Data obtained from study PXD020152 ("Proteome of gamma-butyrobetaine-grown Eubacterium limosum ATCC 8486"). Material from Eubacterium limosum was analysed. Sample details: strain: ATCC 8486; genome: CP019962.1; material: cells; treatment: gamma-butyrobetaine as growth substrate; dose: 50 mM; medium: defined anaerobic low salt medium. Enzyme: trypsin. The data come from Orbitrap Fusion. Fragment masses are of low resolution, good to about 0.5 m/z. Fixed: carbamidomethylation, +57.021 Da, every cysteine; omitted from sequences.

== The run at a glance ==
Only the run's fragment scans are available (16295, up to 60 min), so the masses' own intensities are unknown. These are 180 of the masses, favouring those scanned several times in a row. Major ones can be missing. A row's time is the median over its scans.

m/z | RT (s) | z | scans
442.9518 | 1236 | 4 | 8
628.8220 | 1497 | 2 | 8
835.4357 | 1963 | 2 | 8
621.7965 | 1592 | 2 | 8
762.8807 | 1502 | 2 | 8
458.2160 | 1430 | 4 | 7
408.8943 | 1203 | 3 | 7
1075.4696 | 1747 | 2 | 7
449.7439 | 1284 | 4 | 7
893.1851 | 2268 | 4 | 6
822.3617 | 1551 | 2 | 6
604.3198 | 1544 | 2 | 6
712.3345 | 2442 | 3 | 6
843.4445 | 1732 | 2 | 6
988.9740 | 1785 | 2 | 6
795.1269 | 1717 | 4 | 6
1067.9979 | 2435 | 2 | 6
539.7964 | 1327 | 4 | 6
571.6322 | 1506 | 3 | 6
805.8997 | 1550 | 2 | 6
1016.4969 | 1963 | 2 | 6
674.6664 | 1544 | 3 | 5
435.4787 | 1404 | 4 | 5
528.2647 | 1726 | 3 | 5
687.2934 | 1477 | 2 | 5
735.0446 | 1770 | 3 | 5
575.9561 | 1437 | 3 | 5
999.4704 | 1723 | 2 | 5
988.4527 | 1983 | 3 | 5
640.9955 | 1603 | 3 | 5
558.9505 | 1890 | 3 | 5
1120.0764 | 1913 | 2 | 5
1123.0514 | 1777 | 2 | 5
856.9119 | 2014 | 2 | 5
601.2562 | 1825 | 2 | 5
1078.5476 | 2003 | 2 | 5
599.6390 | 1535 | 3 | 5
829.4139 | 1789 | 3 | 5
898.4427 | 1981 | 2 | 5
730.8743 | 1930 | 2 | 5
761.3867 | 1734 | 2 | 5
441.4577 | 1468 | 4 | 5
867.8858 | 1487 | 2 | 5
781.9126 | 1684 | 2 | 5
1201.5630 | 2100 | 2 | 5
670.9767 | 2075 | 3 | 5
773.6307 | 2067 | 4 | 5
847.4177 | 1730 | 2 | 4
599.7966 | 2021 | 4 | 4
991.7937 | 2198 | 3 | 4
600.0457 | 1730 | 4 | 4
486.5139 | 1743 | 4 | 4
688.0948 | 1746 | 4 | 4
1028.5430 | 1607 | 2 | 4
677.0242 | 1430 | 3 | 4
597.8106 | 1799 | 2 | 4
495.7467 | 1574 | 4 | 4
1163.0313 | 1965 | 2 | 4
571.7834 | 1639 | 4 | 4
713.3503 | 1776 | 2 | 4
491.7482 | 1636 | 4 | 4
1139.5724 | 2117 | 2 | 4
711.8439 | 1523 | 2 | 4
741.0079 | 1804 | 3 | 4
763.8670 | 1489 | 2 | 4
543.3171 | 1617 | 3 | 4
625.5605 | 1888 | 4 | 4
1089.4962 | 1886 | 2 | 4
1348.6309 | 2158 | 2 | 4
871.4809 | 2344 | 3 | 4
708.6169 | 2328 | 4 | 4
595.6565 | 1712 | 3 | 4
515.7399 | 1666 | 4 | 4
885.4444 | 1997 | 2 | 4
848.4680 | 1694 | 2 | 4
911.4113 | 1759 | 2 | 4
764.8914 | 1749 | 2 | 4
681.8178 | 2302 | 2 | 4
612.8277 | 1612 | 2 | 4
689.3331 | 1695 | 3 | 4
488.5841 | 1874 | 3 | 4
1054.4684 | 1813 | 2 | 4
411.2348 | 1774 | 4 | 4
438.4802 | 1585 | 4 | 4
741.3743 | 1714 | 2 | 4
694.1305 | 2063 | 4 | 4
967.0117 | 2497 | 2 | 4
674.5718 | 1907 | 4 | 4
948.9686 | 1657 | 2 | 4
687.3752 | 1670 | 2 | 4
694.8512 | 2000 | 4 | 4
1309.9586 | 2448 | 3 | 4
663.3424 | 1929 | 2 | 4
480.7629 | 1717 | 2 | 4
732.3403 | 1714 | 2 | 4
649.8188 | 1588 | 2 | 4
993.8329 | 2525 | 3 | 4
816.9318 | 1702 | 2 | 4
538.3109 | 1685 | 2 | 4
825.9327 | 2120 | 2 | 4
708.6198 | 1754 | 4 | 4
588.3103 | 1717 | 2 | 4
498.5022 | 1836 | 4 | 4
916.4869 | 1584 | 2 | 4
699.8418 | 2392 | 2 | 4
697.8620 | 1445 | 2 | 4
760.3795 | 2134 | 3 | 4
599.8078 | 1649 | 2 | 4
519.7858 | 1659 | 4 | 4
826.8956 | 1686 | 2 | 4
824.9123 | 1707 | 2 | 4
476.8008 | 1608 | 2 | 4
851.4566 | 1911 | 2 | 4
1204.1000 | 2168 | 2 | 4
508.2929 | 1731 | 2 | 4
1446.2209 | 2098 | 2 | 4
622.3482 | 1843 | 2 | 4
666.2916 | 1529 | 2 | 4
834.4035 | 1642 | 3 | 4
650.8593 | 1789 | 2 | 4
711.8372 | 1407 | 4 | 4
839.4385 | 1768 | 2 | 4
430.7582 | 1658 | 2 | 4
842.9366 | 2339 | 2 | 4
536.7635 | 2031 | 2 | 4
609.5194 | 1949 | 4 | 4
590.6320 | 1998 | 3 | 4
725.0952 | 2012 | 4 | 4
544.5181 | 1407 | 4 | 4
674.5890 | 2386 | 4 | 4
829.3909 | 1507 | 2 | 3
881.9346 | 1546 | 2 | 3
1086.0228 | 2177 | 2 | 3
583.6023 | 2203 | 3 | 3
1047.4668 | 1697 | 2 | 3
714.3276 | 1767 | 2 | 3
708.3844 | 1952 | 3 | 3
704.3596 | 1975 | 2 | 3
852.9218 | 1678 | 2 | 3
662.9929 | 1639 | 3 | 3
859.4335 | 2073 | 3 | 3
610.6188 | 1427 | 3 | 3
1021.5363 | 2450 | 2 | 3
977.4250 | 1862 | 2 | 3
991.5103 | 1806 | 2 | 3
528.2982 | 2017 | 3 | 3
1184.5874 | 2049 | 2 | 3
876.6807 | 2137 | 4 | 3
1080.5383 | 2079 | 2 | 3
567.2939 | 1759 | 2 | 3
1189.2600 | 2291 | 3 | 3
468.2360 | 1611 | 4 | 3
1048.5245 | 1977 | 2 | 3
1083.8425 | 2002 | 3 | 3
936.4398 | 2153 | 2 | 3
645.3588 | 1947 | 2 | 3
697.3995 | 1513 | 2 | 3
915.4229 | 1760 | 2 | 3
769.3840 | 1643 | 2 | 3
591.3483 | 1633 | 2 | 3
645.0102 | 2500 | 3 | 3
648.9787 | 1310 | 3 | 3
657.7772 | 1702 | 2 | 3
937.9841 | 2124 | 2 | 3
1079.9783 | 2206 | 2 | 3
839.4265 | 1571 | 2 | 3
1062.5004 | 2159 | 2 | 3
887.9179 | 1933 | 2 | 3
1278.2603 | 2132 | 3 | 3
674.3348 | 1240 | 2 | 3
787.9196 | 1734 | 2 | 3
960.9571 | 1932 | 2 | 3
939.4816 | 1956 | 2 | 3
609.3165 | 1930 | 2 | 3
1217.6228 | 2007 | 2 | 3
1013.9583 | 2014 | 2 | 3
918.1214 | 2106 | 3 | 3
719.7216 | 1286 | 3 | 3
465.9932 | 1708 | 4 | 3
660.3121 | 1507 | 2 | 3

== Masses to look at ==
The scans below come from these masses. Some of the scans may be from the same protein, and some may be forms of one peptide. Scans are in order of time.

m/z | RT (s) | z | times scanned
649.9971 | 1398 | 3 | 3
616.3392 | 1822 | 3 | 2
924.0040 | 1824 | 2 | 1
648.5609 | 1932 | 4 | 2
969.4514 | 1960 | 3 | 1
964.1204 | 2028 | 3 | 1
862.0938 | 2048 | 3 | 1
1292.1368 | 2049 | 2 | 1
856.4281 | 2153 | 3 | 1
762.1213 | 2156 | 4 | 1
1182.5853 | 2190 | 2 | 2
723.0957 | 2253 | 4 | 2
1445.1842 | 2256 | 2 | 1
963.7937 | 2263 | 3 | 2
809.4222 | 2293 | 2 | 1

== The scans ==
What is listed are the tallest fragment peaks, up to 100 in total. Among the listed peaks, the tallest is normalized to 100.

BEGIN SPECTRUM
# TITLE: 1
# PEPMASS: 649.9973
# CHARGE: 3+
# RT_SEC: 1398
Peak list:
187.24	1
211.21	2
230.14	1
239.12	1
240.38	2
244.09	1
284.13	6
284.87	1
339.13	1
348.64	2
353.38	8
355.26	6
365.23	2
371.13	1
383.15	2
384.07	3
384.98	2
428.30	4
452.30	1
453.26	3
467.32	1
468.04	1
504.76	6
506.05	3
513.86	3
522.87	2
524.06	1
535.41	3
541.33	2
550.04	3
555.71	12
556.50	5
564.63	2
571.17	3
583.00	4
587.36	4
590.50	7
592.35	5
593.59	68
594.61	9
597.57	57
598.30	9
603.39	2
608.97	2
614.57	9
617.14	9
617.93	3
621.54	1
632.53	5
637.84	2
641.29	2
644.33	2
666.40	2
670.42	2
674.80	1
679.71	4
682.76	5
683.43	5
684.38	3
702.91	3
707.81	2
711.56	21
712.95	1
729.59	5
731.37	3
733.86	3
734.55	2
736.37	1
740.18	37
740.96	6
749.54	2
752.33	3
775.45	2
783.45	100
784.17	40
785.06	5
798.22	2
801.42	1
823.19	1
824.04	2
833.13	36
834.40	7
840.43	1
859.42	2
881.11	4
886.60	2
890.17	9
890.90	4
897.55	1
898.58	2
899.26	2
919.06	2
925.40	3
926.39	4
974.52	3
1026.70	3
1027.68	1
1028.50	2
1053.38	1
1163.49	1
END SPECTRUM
Plausible peptides:
1. VALVSGGGSGHEPAHGGFVGR (prob. 0.99)
Source protein: phosphoenolpyruvate--glycerone phosphotransferase (dhaK, A0AAC9W3S7)
Interpreted peaks: y(5) 535.41 | y(6) 592.35 | y(10)^2 513.86 | y(15)^2 711.56 | y(16)^2 740.18 | y(17)^2 783.45 | y(18)^2 833.13 | y(18)^3 555.71 | y(19)^3 593.59 | y(20)^3 617.14 | b(3) 284.13 | b(8) 641.29

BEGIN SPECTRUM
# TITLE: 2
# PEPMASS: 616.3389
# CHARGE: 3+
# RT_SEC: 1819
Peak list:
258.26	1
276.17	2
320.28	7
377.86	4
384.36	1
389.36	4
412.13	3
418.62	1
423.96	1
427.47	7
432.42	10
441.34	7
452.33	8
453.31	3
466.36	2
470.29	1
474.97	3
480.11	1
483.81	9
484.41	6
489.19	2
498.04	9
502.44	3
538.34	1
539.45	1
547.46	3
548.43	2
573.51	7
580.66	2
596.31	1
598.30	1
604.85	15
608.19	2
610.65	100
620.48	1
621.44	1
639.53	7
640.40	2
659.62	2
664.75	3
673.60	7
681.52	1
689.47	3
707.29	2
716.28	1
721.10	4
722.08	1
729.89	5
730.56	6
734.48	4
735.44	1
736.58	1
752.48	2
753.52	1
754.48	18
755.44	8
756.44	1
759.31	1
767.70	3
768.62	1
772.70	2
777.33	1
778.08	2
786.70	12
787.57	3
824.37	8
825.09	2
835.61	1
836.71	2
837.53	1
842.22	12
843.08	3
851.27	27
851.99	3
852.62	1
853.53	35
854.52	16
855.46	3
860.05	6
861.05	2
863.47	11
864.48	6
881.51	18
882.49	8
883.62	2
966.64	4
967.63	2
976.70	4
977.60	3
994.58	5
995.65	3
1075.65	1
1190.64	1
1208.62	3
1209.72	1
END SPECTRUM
Plausible peptides:
1. EALRPANEIVDHLLEK (prob. 0.99)
Source protein: phosphoenolpyruvate--glycerone phosphotransferase (dhaK, A0AAC9W3S7)
Interpreted peaks: y(2) 276.17 | y(3) 389.36 | y(4) 502.44 | y(5) 639.53 | y(6) 754.48 | y(7) 853.53 | y(8) 966.64 | y(8)^2 483.81 | y(12)^2 689.47 | y(13)^2 767.70 | y(14)^2 824.37 | b(8) 881.51 | b(8)^2 441.34 | b(9) 994.58 | b(9)^2 498.04 | b(10)^2 547.46 | b(11) 1208.62 | b(11)^2 604.85 | b(12)^2 673.60 | b(14)^2 786.70 | b(4)-18 452.33 | b(7)-18 734.48 | b(8)-18 863.47 | b(8)-18^2 432.42 | b(15)-18^2 842.22 | prec-18^3 610.65 | y(5) isotope 640.40 | b(7)-18 isotope 735.44 | y(6) isotope 755.44 | y(7) isotope 854.52 | b(8) isotope 882.49 | y(8) isotope 967.63 | b(9) isotope 995.65

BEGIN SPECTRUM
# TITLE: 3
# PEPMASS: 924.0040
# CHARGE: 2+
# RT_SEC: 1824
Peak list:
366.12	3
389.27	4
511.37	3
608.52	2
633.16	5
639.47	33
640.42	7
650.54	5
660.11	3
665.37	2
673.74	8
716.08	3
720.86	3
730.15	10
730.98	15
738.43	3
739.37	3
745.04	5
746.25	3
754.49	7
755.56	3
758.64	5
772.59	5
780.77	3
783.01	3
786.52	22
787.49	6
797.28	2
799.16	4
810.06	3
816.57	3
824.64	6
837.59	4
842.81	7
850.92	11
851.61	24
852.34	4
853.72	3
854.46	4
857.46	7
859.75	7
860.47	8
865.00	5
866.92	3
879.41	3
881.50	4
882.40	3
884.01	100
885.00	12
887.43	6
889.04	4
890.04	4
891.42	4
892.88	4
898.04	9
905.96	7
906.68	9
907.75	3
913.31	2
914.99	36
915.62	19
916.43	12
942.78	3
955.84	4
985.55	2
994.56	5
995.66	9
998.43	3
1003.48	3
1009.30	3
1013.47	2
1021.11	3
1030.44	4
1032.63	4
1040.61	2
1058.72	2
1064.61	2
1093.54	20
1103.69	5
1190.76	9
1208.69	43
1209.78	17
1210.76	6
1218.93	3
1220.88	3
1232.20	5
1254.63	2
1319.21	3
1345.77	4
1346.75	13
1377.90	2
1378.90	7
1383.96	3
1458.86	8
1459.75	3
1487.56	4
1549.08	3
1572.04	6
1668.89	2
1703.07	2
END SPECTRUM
Same neutral mass as scan 2, in a different charge state and at about the same time. Recurring here: scan 2's b(8), b(9), b(11), b(12)^2, b(14)^2, y(3), y(5) and y(6).
Plausible peptides:
1. EALRPANEIVDHLLEK (prob. 0.99)
Source protein: phosphoenolpyruvate--glycerone phosphotransferase (dhaK, A0AAC9W3S7)
Interpreted peaks: y(3) 389.27 | y(5) 639.47 | y(6) 754.49 | y(12) 1377.90 | b(8) 881.50 | b(9) 994.56 | b(10) 1093.54 | b(11) 1208.69 | b(12) 1345.77 | b(12)^2 673.74 | b(13) 1458.86 | b(13)^2 730.15 | b(14) 1572.04 | b(14)^2 786.52 | b(11)-18 1190.76 | prec-18^2 914.99 | y(5) isotope 640.42 | y(6) isotope 755.56 | b(13) isotope 1459.75

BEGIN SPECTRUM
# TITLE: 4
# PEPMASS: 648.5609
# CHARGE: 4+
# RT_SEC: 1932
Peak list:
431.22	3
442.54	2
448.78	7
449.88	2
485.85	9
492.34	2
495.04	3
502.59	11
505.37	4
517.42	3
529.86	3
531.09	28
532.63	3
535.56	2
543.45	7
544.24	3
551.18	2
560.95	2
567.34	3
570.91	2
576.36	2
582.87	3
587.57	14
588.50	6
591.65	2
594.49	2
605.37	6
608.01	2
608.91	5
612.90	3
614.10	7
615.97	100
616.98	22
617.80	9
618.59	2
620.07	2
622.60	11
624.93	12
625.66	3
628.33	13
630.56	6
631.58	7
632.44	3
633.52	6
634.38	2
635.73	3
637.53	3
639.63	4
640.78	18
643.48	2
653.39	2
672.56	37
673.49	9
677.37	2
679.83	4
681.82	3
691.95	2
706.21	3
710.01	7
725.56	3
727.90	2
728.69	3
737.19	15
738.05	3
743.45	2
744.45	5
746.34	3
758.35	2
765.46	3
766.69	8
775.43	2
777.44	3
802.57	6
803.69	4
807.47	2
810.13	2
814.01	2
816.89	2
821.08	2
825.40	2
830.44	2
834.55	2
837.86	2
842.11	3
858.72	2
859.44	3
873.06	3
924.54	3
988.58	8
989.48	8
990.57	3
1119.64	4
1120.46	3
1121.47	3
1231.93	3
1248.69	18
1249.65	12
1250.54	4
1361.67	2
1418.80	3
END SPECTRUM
Plausible peptides:
1. PGFELAEDEMEIGIGIHGEPGTHR (prob. 0.99)
Source protein: phosphoenolpyruvate--glycerone phosphotransferase (dhaK, A0AAC9W3S7)
Interpreted peaks: y(5) 567.34 | y(9)^2 502.59 | y(10)^2 531.09 | y(11)^2 587.57 | y(12)^2 615.97 | y(13)^2 672.56 | y(14)^2 737.19 | b(4) 431.22 | b(7) 744.45 | b(8) 859.44 | b(11) 1248.69 | b(11)^2 624.93 | b(12) 1361.67 | y(14)-18^3 or b(9)-18^2 485.85 | b(11) isotope 1249.65

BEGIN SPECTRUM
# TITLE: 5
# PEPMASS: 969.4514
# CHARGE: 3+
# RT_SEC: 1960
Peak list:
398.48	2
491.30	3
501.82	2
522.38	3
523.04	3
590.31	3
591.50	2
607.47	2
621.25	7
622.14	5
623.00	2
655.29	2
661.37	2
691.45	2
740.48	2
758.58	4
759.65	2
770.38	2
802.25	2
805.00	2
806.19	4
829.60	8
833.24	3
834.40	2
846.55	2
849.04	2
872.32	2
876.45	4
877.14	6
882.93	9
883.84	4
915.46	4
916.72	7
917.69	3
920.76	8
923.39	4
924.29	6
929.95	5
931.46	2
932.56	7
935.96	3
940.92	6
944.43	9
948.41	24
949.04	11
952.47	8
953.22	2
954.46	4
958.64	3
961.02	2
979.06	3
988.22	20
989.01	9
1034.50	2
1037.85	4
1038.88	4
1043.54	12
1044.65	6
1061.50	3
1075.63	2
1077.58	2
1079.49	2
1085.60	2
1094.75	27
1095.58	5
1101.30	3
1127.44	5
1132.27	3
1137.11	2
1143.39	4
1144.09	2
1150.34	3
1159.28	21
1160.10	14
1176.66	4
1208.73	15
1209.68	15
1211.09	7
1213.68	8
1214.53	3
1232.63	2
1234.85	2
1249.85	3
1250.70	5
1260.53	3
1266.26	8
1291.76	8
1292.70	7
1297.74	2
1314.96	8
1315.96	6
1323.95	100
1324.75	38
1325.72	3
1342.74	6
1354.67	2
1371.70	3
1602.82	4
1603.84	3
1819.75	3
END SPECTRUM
Plausible peptides:
1. FIN(deam)DVENVENEM(ox)LEGIVDAHPDYVK (prob. 0.95)
Source protein: phosphoenolpyruvate--glycerone phosphotransferase (dhaK, A0AAC9W3S7)
Interpreted peaks: y(5) 621.25 | y(7) 829.60 | y(8) 944.43 | y(9) 1043.54 | y(11) 1213.68 | y(12) 1342.74 | y(14) 1602.82 | y(17)^2 988.22 | y(19)^2 1094.75 | y(20)^2 1159.28 | y(21)^2 1208.73 | y(22)^2 1266.26 | y(23)^2 1323.95 | y(23)^3 882.93 | y(24)^3 920.76 | b(4) 491.30 | b(5) 590.31 | b(9) 1061.50 | y(6)-18 740.48 | y(9) isotope 1044.65 | y(11) isotope 1214.53 | y(14) isotope 1603.84

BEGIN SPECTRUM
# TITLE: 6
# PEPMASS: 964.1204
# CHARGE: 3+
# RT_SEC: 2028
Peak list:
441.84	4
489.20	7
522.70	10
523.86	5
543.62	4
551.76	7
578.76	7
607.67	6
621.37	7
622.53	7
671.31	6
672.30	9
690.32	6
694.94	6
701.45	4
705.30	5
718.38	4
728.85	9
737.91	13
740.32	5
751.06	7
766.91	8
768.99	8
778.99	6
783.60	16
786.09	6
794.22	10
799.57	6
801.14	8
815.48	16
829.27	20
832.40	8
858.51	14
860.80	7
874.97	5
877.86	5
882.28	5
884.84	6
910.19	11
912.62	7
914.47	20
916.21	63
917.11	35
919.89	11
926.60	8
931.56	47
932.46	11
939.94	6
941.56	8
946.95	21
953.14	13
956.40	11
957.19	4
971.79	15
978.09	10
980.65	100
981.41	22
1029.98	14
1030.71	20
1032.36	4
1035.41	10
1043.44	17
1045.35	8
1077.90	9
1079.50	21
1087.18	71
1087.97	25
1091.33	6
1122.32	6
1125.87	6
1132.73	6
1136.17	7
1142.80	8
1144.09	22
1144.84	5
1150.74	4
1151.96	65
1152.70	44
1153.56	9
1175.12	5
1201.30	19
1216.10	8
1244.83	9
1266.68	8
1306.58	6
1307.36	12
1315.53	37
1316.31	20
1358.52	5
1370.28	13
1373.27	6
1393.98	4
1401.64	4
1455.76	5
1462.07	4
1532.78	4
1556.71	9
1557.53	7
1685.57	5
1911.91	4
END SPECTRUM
Relative to scan 5, the neutral mass is about 15.99 Da lighter. Recurring here: that scan's y(5), y(7) and y(9). Shifted by that mass, divided by the ion's charge: that scan's y(17)^2 to 980.65, y(19)^2 to 1087.18, y(23)^2 to 1315.53.
Plausible peptides:
1. FINDVENVEN(deam)EMLEGIVDAHPDYVK (prob. 0.90)
Source protein: phosphoenolpyruvate--glycerone phosphotransferase (dhaK, A0AAC9W3S7)
Interpreted peaks: y(5) 621.37 | y(7) 829.27 | y(9) 1043.44 | y(10)^2 578.76 | y(12)^2 672.30 | y(13) 1455.76 | y(13)^2 728.85 | y(14)^2 794.22 | y(15)^2 858.51 | y(16)^2 916.21 | y(17)^2 980.65 | y(18)^2 1029.98 | y(19)^2 1087.18 | y(20)^2 1151.96 | y(21)^2 1201.30 | y(23)^2 1315.53 | b(7) 832.40 | b(8) 931.56 | y(6)-18 740.32 | y(19)-18^2 1077.90 | b(8)-17 914.47 | a(6) 690.32 | b(8) isotope 932.46

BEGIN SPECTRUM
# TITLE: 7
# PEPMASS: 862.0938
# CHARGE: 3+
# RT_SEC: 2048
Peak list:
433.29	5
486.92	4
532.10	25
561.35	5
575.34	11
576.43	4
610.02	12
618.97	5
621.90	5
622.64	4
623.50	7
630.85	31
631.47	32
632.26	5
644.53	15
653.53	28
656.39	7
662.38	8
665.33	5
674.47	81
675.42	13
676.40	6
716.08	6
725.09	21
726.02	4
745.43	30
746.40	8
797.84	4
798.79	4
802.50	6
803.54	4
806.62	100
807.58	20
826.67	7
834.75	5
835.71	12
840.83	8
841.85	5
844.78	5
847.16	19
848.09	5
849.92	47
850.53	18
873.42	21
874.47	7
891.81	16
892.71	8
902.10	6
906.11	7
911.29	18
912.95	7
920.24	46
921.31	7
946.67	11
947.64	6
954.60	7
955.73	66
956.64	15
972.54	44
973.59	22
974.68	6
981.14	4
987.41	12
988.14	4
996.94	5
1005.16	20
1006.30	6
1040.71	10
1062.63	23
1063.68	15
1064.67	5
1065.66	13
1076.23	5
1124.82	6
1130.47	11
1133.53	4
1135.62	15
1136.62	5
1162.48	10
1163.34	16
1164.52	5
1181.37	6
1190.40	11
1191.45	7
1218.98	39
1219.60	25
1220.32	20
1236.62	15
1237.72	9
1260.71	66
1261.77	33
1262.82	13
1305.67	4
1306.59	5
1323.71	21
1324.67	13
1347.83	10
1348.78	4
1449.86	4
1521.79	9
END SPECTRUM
Plausible peptides:
1. GM(ox)LDAAVAGAVYTSPTPDQVYEAIK as its M+1 isotope (prob. 0.99)
Source protein: phosphoenolpyruvate--glycerone phosphotransferase (dhaK, A0AAC9W3S7)
Interpreted peaks: y(5) 623.50 | y(7) 850.53 | y(9) 1062.63 | y(9)^2 532.10 | y(11) 1260.71 | y(11)^2 630.85 | y(12) 1347.83 | y(13)^2 725.09 | y(14)^2 806.62 | y(16)^2 891.81 | y(17)^2 920.24 | y(18)^2 955.73 | y(19)^2 1005.16 | y(20)^2 1040.71 | y(21)^2 1076.23 | y(23)^2 1190.40 | b(4) 433.29 | b(6) 575.34 | b(8) 745.43 | b(9) 802.50 | b(10) 873.42 | b(11) 972.54 | b(12) 1135.62 | b(13) 1236.62 | b(13)^2 618.97 | b(14) 1323.71 | b(14)^2 662.38 | b(16) 1521.79 | b(20)^2 981.14 | b(23)^2 1162.48 | b(24)^2 1218.98 | y(15)-18^2 847.16 | y(18)-18^2 946.67 | b(7)-18 656.39 | b(11)-18 954.60 | b(13)-18^2 610.02 | b(14)-18 1305.67 | b(14)-18^2 653.53 | y(12)^2 or b(7) 674.47 | b(6) isotope 576.43 | b(8) isotope 746.40 | b(9) isotope 803.54 | b(10) isotope 874.47 | b(11) isotope 973.59 | y(9) isotope 1063.68 | b(12) isotope 1136.62 | b(13) isotope 1237.72 | y(11) isotope 1261.77 | b(14) isotope 1324.67 | y(12) isotope 1348.78

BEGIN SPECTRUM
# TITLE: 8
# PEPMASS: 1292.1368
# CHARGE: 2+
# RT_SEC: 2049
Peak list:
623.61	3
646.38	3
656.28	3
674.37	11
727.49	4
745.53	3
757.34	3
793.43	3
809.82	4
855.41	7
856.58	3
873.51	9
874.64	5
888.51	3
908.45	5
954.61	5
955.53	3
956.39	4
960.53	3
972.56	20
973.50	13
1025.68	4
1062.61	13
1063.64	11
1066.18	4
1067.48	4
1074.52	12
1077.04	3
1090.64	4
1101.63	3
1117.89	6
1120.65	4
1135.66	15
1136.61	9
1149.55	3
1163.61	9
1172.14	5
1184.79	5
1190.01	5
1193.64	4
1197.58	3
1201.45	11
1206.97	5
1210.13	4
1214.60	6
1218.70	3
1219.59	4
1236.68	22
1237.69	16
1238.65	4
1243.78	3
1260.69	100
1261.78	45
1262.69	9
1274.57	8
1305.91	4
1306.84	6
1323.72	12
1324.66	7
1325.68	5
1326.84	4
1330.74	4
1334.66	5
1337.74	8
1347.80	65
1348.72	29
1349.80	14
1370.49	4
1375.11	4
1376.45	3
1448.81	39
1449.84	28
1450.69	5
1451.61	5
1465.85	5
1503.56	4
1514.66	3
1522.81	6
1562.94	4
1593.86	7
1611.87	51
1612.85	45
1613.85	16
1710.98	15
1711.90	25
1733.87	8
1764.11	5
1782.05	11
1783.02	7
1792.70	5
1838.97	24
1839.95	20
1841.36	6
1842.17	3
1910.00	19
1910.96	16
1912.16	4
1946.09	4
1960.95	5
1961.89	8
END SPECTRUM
Plausible peptides:
1. GM(ox)LDAAVAGAVYTSPTPDQVYEAIK (prob. 0.99)
Source protein: phosphoenolpyruvate--glycerone phosphotransferase (dhaK, A0AAC9W3S7)
Interpreted peaks: y(9) 1062.61 | y(10) 1163.61 | y(11) 1260.69 | y(12) 1347.80 | y(13) 1448.81 | y(14) 1611.87 | y(15) 1710.98 | y(16) 1782.05 | y(17) 1838.97 | y(18) 1910.00 | b(7) 674.37 | b(8) 745.53 | b(10) 873.51 | b(11) 972.56 | b(12) 1135.66 | b(13) 1236.68 | b(14) 1323.72 | b(18) 1733.87 | b(20) 1960.95 | y(11)-17 1243.78 | y(12)-17 1330.74 | y(14)-18 1593.86 | b(7)-18 656.28 | b(8)-18 727.49 | b(10)-18 855.41 | b(11)-18 954.61 | b(13)-18 1218.70 | a(7) 646.38 | b(10)-18 isotope 856.58 | b(10) isotope 874.64 | b(11) isotope 973.50 | b(12) isotope 1136.61 | b(13) isotope 1237.69 | y(11) isotope 1261.78 | b(14) isotope 1324.66 | y(12) isotope 1348.72 | y(13) isotope 1449.84 | y(14) isotope 1612.85 | y(16) isotope 1783.02 | y(17) isotope 1839.95 | y(18) isotope 1910.96

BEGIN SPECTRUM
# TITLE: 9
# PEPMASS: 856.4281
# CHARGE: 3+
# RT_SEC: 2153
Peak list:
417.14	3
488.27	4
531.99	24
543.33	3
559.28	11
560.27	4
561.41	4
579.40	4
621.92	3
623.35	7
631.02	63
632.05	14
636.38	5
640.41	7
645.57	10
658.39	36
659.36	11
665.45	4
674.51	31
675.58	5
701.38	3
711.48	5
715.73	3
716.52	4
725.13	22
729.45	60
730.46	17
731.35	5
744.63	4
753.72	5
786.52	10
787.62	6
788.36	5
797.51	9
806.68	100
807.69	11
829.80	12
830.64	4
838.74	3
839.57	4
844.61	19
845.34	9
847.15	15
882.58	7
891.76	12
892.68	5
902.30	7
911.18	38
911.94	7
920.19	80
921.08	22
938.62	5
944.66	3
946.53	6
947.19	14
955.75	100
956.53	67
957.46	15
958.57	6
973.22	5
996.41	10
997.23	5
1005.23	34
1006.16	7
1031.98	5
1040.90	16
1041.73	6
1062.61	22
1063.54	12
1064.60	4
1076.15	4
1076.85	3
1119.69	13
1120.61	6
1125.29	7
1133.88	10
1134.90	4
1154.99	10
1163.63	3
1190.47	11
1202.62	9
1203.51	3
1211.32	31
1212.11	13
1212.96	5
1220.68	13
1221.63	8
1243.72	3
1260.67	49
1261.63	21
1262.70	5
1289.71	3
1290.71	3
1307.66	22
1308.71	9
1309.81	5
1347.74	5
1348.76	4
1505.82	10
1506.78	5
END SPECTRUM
Relative to scan 8, this peptide measures about 16.00 Da lighter. The peaks in common include that scan's y(9), y(10), y(11) and y(12). Shifted by that mass: that scan's b(7) to 658.39, b(8) to 729.45, b(12) to 1119.69, b(13) to 1220.68, b(14) to 1307.66.
Plausible peptides:
1. GMLDAAVAGAVYTSPTPDQVYEAIK (prob. 0.99)
Source protein: phosphoenolpyruvate--glycerone phosphotransferase (dhaK, A0AAC9W3S7)
Interpreted peaks: y(5) 623.35 | y(9) 1062.61 | y(9)^2 531.99 | y(10) 1163.63 | y(11) 1260.67 | y(11)^2 631.02 | y(12) 1347.74 | y(12)^2 674.51 | y(13)^2 725.13 | y(14)^2 806.68 | y(16)^2 891.76 | y(17)^2 920.19 | y(18)^2 955.75 | y(19)^2 1005.23 | y(20)^2 1040.90 | y(21)^2 1076.15 | y(22)^2 1133.88 | y(23)^2 1190.47 | b(4) 417.14 | b(5) 488.27 | b(6) 559.28 | b(7) 658.39 | b(8) 729.45 | b(9) 786.52 | b(12) 1119.69 | b(13) 1220.68 | b(14) 1307.66 | b(16) 1505.82 | b(20)^2 973.22 | b(23)^2 1154.99 | b(24)^2 1211.32 | y(14)-18^2 797.51 | y(15)-18^2 847.15 | y(17)-18^2 911.18 | b(7)-18 640.41 | b(8)-18 711.48 | b(11)-18 938.62 | b(14)-18 1289.71 | b(14)-18^2 645.57 | a(8) 701.38 | b(7) isotope 659.36 | b(8) isotope 730.46 | b(9) isotope 787.62 | y(9) isotope 1063.54 | b(12) isotope 1120.61 | b(13) isotope 1221.63 | y(11) isotope 1261.63 | b(14)-18 isotope 1290.71 | b(14) isotope 1308.71 | y(12) isotope 1348.76 | b(16) isotope 1506.78

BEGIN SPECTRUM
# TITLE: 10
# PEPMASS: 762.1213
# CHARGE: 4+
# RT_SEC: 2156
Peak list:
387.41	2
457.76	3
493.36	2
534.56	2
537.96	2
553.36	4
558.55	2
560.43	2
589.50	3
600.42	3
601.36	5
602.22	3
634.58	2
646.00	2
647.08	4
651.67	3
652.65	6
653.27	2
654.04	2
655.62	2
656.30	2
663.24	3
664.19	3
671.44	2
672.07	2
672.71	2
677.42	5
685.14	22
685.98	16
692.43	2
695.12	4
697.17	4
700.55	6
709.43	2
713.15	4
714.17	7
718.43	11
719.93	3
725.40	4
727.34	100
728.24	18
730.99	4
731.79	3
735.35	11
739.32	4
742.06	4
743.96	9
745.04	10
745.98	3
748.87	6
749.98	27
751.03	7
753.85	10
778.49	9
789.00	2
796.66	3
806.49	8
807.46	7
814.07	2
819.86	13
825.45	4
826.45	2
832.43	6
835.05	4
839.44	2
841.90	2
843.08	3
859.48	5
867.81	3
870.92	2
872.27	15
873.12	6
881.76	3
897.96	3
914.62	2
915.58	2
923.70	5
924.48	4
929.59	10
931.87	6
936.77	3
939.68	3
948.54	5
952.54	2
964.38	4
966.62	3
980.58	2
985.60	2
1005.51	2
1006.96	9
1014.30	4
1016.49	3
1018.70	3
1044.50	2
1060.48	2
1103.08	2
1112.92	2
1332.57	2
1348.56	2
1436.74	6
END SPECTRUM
Against scan 6, the neutral mass is about 155.12 Da heavier. Recurring here: scan 6's b(7). Shifted by that mass, divided by the ion's charge: scan 6's y(12)^2 to 749.98 (y(13)^2 here), y(13)^2 to 806.49 (y(14)^2 here), y(14)^2 to 872.27 (y(15)^2 here).
Plausible peptides:
1. FINDVENVENEMLEGIVDAHPDYVKR (prob. 0.99)
Source protein: phosphoenolpyruvate--glycerone phosphotransferase (dhaK, A0AAC9W3S7)
Interpreted peaks: y(13)^2 749.98 | y(14)^2 806.49 | y(15)^2 872.27 | y(21)^3 819.86 | y(24)^3 929.59 | b(5) 589.50 | b(6) 718.43 | b(7) 832.43 | b(9) 1060.48

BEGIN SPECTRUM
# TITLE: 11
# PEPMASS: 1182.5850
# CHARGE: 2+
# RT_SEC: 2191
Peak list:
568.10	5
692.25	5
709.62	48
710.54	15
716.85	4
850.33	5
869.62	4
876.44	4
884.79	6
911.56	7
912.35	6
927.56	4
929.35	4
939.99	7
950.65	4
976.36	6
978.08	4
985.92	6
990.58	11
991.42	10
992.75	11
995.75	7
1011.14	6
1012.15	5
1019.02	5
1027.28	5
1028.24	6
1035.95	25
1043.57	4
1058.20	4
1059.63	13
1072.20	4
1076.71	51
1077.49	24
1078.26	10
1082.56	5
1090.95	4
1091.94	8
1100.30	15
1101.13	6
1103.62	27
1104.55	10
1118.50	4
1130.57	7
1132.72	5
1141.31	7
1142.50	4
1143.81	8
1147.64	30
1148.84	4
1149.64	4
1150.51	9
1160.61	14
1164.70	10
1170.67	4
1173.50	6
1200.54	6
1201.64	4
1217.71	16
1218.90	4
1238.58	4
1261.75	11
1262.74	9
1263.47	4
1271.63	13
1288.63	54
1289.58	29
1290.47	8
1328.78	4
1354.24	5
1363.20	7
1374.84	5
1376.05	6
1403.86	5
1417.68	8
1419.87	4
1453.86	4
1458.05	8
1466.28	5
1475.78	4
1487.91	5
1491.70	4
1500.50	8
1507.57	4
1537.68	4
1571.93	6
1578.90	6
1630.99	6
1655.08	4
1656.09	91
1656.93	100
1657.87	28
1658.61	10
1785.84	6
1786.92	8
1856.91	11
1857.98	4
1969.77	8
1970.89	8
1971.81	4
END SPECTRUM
Plausible peptides:
1. LDDEM(ox)KELLNAPADTIALTQF (prob. 0.99)
Source protein: phosphoenolpyruvate--glycerone phosphotransferase (dhaK, A0AAC9W3S7)
Interpreted peaks: y(10) 1076.71 | y(11) 1147.64 | y(12) 1261.75 | y(13) 1374.84 | y(14) 1487.91 | y(18)^2 1011.14 | b(8) 990.58 | b(9) 1103.62 | b(10) 1217.71 | b(11) 1288.63 | b(14) 1571.93 | b(17) 1856.91 | b(20)^2 1100.30 | y(11)-17 1130.57 | b(10)-17 1200.54 | b(11)-17 1271.63 | y(10)-17 or y(19)-18^2 1059.63 | b(9) isotope 1104.55 | y(11) isotope 1148.84 | b(10)-17 isotope 1201.64 | b(10) isotope 1218.90 | y(12) isotope 1262.74 | b(11) isotope 1289.58 | b(17) isotope 1857.98

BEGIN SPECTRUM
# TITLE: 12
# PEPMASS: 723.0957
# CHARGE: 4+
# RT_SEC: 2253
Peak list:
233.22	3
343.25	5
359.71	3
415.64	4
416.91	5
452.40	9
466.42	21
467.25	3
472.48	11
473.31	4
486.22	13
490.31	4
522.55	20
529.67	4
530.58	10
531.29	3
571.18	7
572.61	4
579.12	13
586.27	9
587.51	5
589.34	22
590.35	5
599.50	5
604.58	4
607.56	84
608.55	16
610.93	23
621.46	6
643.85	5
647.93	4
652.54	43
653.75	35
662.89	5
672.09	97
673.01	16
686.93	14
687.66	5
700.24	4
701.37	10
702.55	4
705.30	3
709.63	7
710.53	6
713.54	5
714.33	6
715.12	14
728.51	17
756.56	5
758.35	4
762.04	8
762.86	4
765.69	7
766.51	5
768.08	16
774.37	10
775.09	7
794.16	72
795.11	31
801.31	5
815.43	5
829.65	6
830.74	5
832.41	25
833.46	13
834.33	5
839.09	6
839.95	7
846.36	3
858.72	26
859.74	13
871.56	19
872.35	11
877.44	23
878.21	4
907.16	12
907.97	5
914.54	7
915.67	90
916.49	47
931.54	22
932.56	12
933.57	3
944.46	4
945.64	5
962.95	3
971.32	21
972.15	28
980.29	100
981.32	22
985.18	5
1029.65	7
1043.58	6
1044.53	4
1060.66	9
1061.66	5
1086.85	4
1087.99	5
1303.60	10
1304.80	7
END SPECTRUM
Compared with scan 6, the neutral mass is about 0.99 Da lighter. The peaks in common include scan 6's b(8), y(5), y(10)^2, y(12)^2, y(13)^2, y(14)^2, y(17)^2 and y(18)^2.
Plausible peptides:
1. FINDVENVENEMLEGIVDAHPDYVK (prob. 0.99)
Source protein: phosphoenolpyruvate--glycerone phosphotransferase (dhaK, A0AAC9W3S7)
Interpreted peaks: y(5) 621.46 | y(6) 758.35 | y(8) 944.46 | y(9)^2 522.55 | y(10)^2 579.12 | y(11)^2 607.56 | y(12)^2 672.09 | y(13)^2 728.51 | y(13)^3 486.22 | y(14)^2 794.16 | y(16)^2 915.67 | y(16)^3 610.93 | y(17)^2 980.29 | y(18)^2 1029.65 | y(18)^3 686.93 | y(20)^3 768.08 | y(23)^3 877.44 | b(4) 490.31 | b(5) 589.34 | b(7) 832.41 | b(8) 931.54 | b(8)^2 466.42 | b(9) 1060.66 | b(11) 1303.60 | b(11)^2 652.54 | b(13)^2 774.37 | b(6)-17 701.37 | b(7)-17 815.43 | a(2) 233.22 | y(15)^2 or b(15)-18^2 858.72 | b(5) isotope 590.35 | b(6)-17 isotope 702.55 | b(7) isotope 833.46 | b(8) isotope 932.56 | b(9) isotope 1061.66 | b(11) isotope 1304.80

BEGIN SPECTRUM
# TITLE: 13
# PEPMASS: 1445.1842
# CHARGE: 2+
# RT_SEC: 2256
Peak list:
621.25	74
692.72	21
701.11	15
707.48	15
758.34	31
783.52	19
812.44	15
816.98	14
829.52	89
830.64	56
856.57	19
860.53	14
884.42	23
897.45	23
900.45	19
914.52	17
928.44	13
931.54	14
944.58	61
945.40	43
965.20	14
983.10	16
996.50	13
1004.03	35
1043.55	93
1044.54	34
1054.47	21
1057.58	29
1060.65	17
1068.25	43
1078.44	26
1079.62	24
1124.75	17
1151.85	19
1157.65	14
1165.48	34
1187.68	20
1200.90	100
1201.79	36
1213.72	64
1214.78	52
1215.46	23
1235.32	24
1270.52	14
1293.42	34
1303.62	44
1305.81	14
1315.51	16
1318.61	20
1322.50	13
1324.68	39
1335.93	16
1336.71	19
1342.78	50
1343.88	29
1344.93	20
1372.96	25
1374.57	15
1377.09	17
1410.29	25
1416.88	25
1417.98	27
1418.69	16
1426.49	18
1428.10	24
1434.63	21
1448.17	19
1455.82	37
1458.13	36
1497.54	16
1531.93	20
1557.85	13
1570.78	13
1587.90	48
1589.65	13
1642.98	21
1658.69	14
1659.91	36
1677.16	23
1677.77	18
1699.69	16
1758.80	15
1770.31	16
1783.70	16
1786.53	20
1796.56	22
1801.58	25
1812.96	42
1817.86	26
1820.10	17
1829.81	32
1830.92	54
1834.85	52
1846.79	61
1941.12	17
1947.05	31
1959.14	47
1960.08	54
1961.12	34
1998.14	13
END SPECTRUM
The same neutral mass as scan 12, in a different charge state and at about the same time. Shared peaks include scan 12's b(8), b(9), b(11), y(6) and y(8).
Plausible peptides:
1. FINDVENVENEMLEGIVDAHPDYVK (prob. 0.99)
Source protein: phosphoenolpyruvate--glycerone phosphotransferase (dhaK, A0AAC9W3S7)
Interpreted peaks: y(6) 758.34 | y(7) 829.52 | y(8) 944.58 | y(9) 1043.55 | y(11) 1213.72 | y(12) 1342.78 | y(13) 1455.82 | y(16) 1829.81 | y(17) 1959.14 | y(21)^2 1200.90 | b(8) 931.54 | b(9) 1060.65 | b(11) 1303.62 | b(12) 1434.63 | b(16) 1846.79 | y(7)-17 812.44 | b(8)-17 914.52 | b(10)-17 1157.65 | y(7) isotope 830.64 | y(8) isotope 945.40 | y(9) isotope 1044.54 | y(11) isotope 1214.78 | y(12) isotope 1343.88 | y(17) isotope 1960.08

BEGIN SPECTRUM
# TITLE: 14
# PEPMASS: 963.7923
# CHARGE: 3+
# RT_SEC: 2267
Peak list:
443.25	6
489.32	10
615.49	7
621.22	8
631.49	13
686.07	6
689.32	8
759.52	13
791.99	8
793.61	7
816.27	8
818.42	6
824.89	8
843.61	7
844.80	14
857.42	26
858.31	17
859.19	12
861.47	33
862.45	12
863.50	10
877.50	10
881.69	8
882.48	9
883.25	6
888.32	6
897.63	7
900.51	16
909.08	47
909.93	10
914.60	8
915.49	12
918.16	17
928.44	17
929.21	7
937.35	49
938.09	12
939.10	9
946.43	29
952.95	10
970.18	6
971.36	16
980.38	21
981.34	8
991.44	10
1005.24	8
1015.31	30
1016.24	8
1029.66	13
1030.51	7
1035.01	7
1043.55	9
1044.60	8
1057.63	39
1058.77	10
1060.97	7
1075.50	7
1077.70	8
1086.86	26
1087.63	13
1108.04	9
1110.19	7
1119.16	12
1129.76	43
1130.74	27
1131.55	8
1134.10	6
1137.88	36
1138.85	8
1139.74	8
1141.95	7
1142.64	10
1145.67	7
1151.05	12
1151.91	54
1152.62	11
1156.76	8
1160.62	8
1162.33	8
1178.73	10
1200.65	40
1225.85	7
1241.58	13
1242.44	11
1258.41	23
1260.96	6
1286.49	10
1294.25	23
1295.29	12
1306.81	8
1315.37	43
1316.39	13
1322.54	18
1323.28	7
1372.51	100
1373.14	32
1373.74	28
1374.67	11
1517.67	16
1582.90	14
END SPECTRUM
The same neutral mass as scan 12, at another charge and at about the same time. The peaks in common include scan 12's y(5), y(17)^2 and y(18)^2.
Plausible peptides:
1. FINDVENVENEMLEGIVDAHPDYVK (prob. 0.98)
Source protein: phosphoenolpyruvate--glycerone phosphotransferase (dhaK, A0AAC9W3S7)
Interpreted peaks: y(5) 621.22 | y(9) 1043.55 | y(17)^2 980.38 | y(18)^2 1029.66 | y(19)^2 1086.86 | y(20)^2 1151.05 | y(21)^2 1200.65 | y(22)^2 1258.41 | y(23)^2 1315.37 | b(23)^2 1322.54 | b(24)^2 1372.51 | b(11)-17 1286.49 | b(19)-18^2 1057.63

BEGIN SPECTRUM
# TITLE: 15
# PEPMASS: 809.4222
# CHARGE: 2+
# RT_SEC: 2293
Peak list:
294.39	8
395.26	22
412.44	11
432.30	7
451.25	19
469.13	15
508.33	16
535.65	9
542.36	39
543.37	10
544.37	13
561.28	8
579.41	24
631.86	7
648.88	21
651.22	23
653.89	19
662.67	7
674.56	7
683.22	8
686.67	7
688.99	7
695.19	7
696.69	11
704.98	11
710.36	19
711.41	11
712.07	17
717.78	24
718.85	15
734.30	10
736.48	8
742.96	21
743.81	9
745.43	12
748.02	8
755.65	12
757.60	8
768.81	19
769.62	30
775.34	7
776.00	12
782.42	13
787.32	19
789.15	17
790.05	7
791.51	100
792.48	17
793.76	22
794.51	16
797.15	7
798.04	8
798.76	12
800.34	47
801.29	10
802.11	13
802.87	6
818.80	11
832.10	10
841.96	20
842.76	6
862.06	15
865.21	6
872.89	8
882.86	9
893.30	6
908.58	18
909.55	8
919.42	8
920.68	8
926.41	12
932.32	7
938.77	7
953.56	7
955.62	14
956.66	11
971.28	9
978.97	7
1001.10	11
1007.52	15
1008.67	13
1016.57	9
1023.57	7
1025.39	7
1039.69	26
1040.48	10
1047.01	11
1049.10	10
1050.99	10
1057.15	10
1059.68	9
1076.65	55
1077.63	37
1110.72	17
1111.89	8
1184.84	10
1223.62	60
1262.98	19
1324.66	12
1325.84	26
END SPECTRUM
Relative to scan 11, the neutral mass is about 746.33 Da lighter. Shared peaks include that scan's y(10). Shifted by that mass: scan 11's b(11) to 542.36 (b(5) here), b(17) to 1110.72 (b(11) here).
Plausible peptides:
1. ELLN(deam)APADTIALTQF (prob. 0.90)
Source protein: phosphoenolpyruvate--glycerone phosphotransferase (dhaK, A0AAC9W3S7)
Interpreted peaks: y(2) 294.39 | y(3) 395.26 | y(4) 508.33 | y(5) 579.41 | y(8) 908.58 | y(10) 1076.65 | b(5) 542.36 | b(7) 710.36 | b(9) 926.41 | b(10) 1039.69 | b(11) 1110.72 | b(12) 1223.62 | b(13) 1324.66 | y(6)-18 674.56 | prec-18^2 800.34 | b(5) isotope 543.37 | b(7) isotope 711.41 | y(10) isotope 1077.63 | b(11) isotope 1111.89

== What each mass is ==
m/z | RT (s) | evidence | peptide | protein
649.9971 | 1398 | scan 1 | VALVSGGGSGHEPAHGGFVGR | dhaK
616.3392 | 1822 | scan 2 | EALRPANEIVDHLLEK | dhaK
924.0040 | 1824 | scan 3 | EALRPANEIVDHLLEK | dhaK
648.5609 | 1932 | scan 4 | PGFELAEDEMEIGIGIHGEPGTHR | dhaK
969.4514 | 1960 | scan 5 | FIN(deam)DVENVENEM(ox)LEGIVDAHPDYVK | dhaK
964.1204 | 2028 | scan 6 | FINDVENVEN(deam)EMLEGIVDAHPDYVK | dhaK
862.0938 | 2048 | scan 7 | GM(ox)LDAAVAGAVYTSPTPDQVYEAIK as its M+1 isotope | dhaK
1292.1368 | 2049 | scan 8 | GM(ox)LDAAVAGAVYTSPTPDQVYEAIK | dhaK
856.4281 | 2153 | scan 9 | GMLDAAVAGAVYTSPTPDQVYEAIK | dhaK
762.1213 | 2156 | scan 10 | FINDVENVENEMLEGIVDAHPDYVKR | dhaK
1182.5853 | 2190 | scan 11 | LDDEM(ox)KELLNAPADTIALTQF | dhaK
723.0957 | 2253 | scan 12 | FINDVENVENEMLEGIVDAHPDYVK | dhaK
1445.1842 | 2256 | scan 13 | FINDVENVENEMLEGIVDAHPDYVK | dhaK
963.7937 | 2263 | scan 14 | FINDVENVENEMLEGIVDAHPDYVK | dhaK
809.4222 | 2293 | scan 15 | ELLN(deam)APADTIALTQF | dhaK

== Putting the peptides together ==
- Scans 1, 2, 3, 4, 5, 6, 7, 8, 9, 10, 11, 12, 13, 14 and 15: 8 peptides of phosphoenolpyruvate--glycerone phosphotransferase (dhaK, A0AAC9W3S7). These scans cover residues 4-29, 46-91, 202-241 and 310-330 of its 330 residues.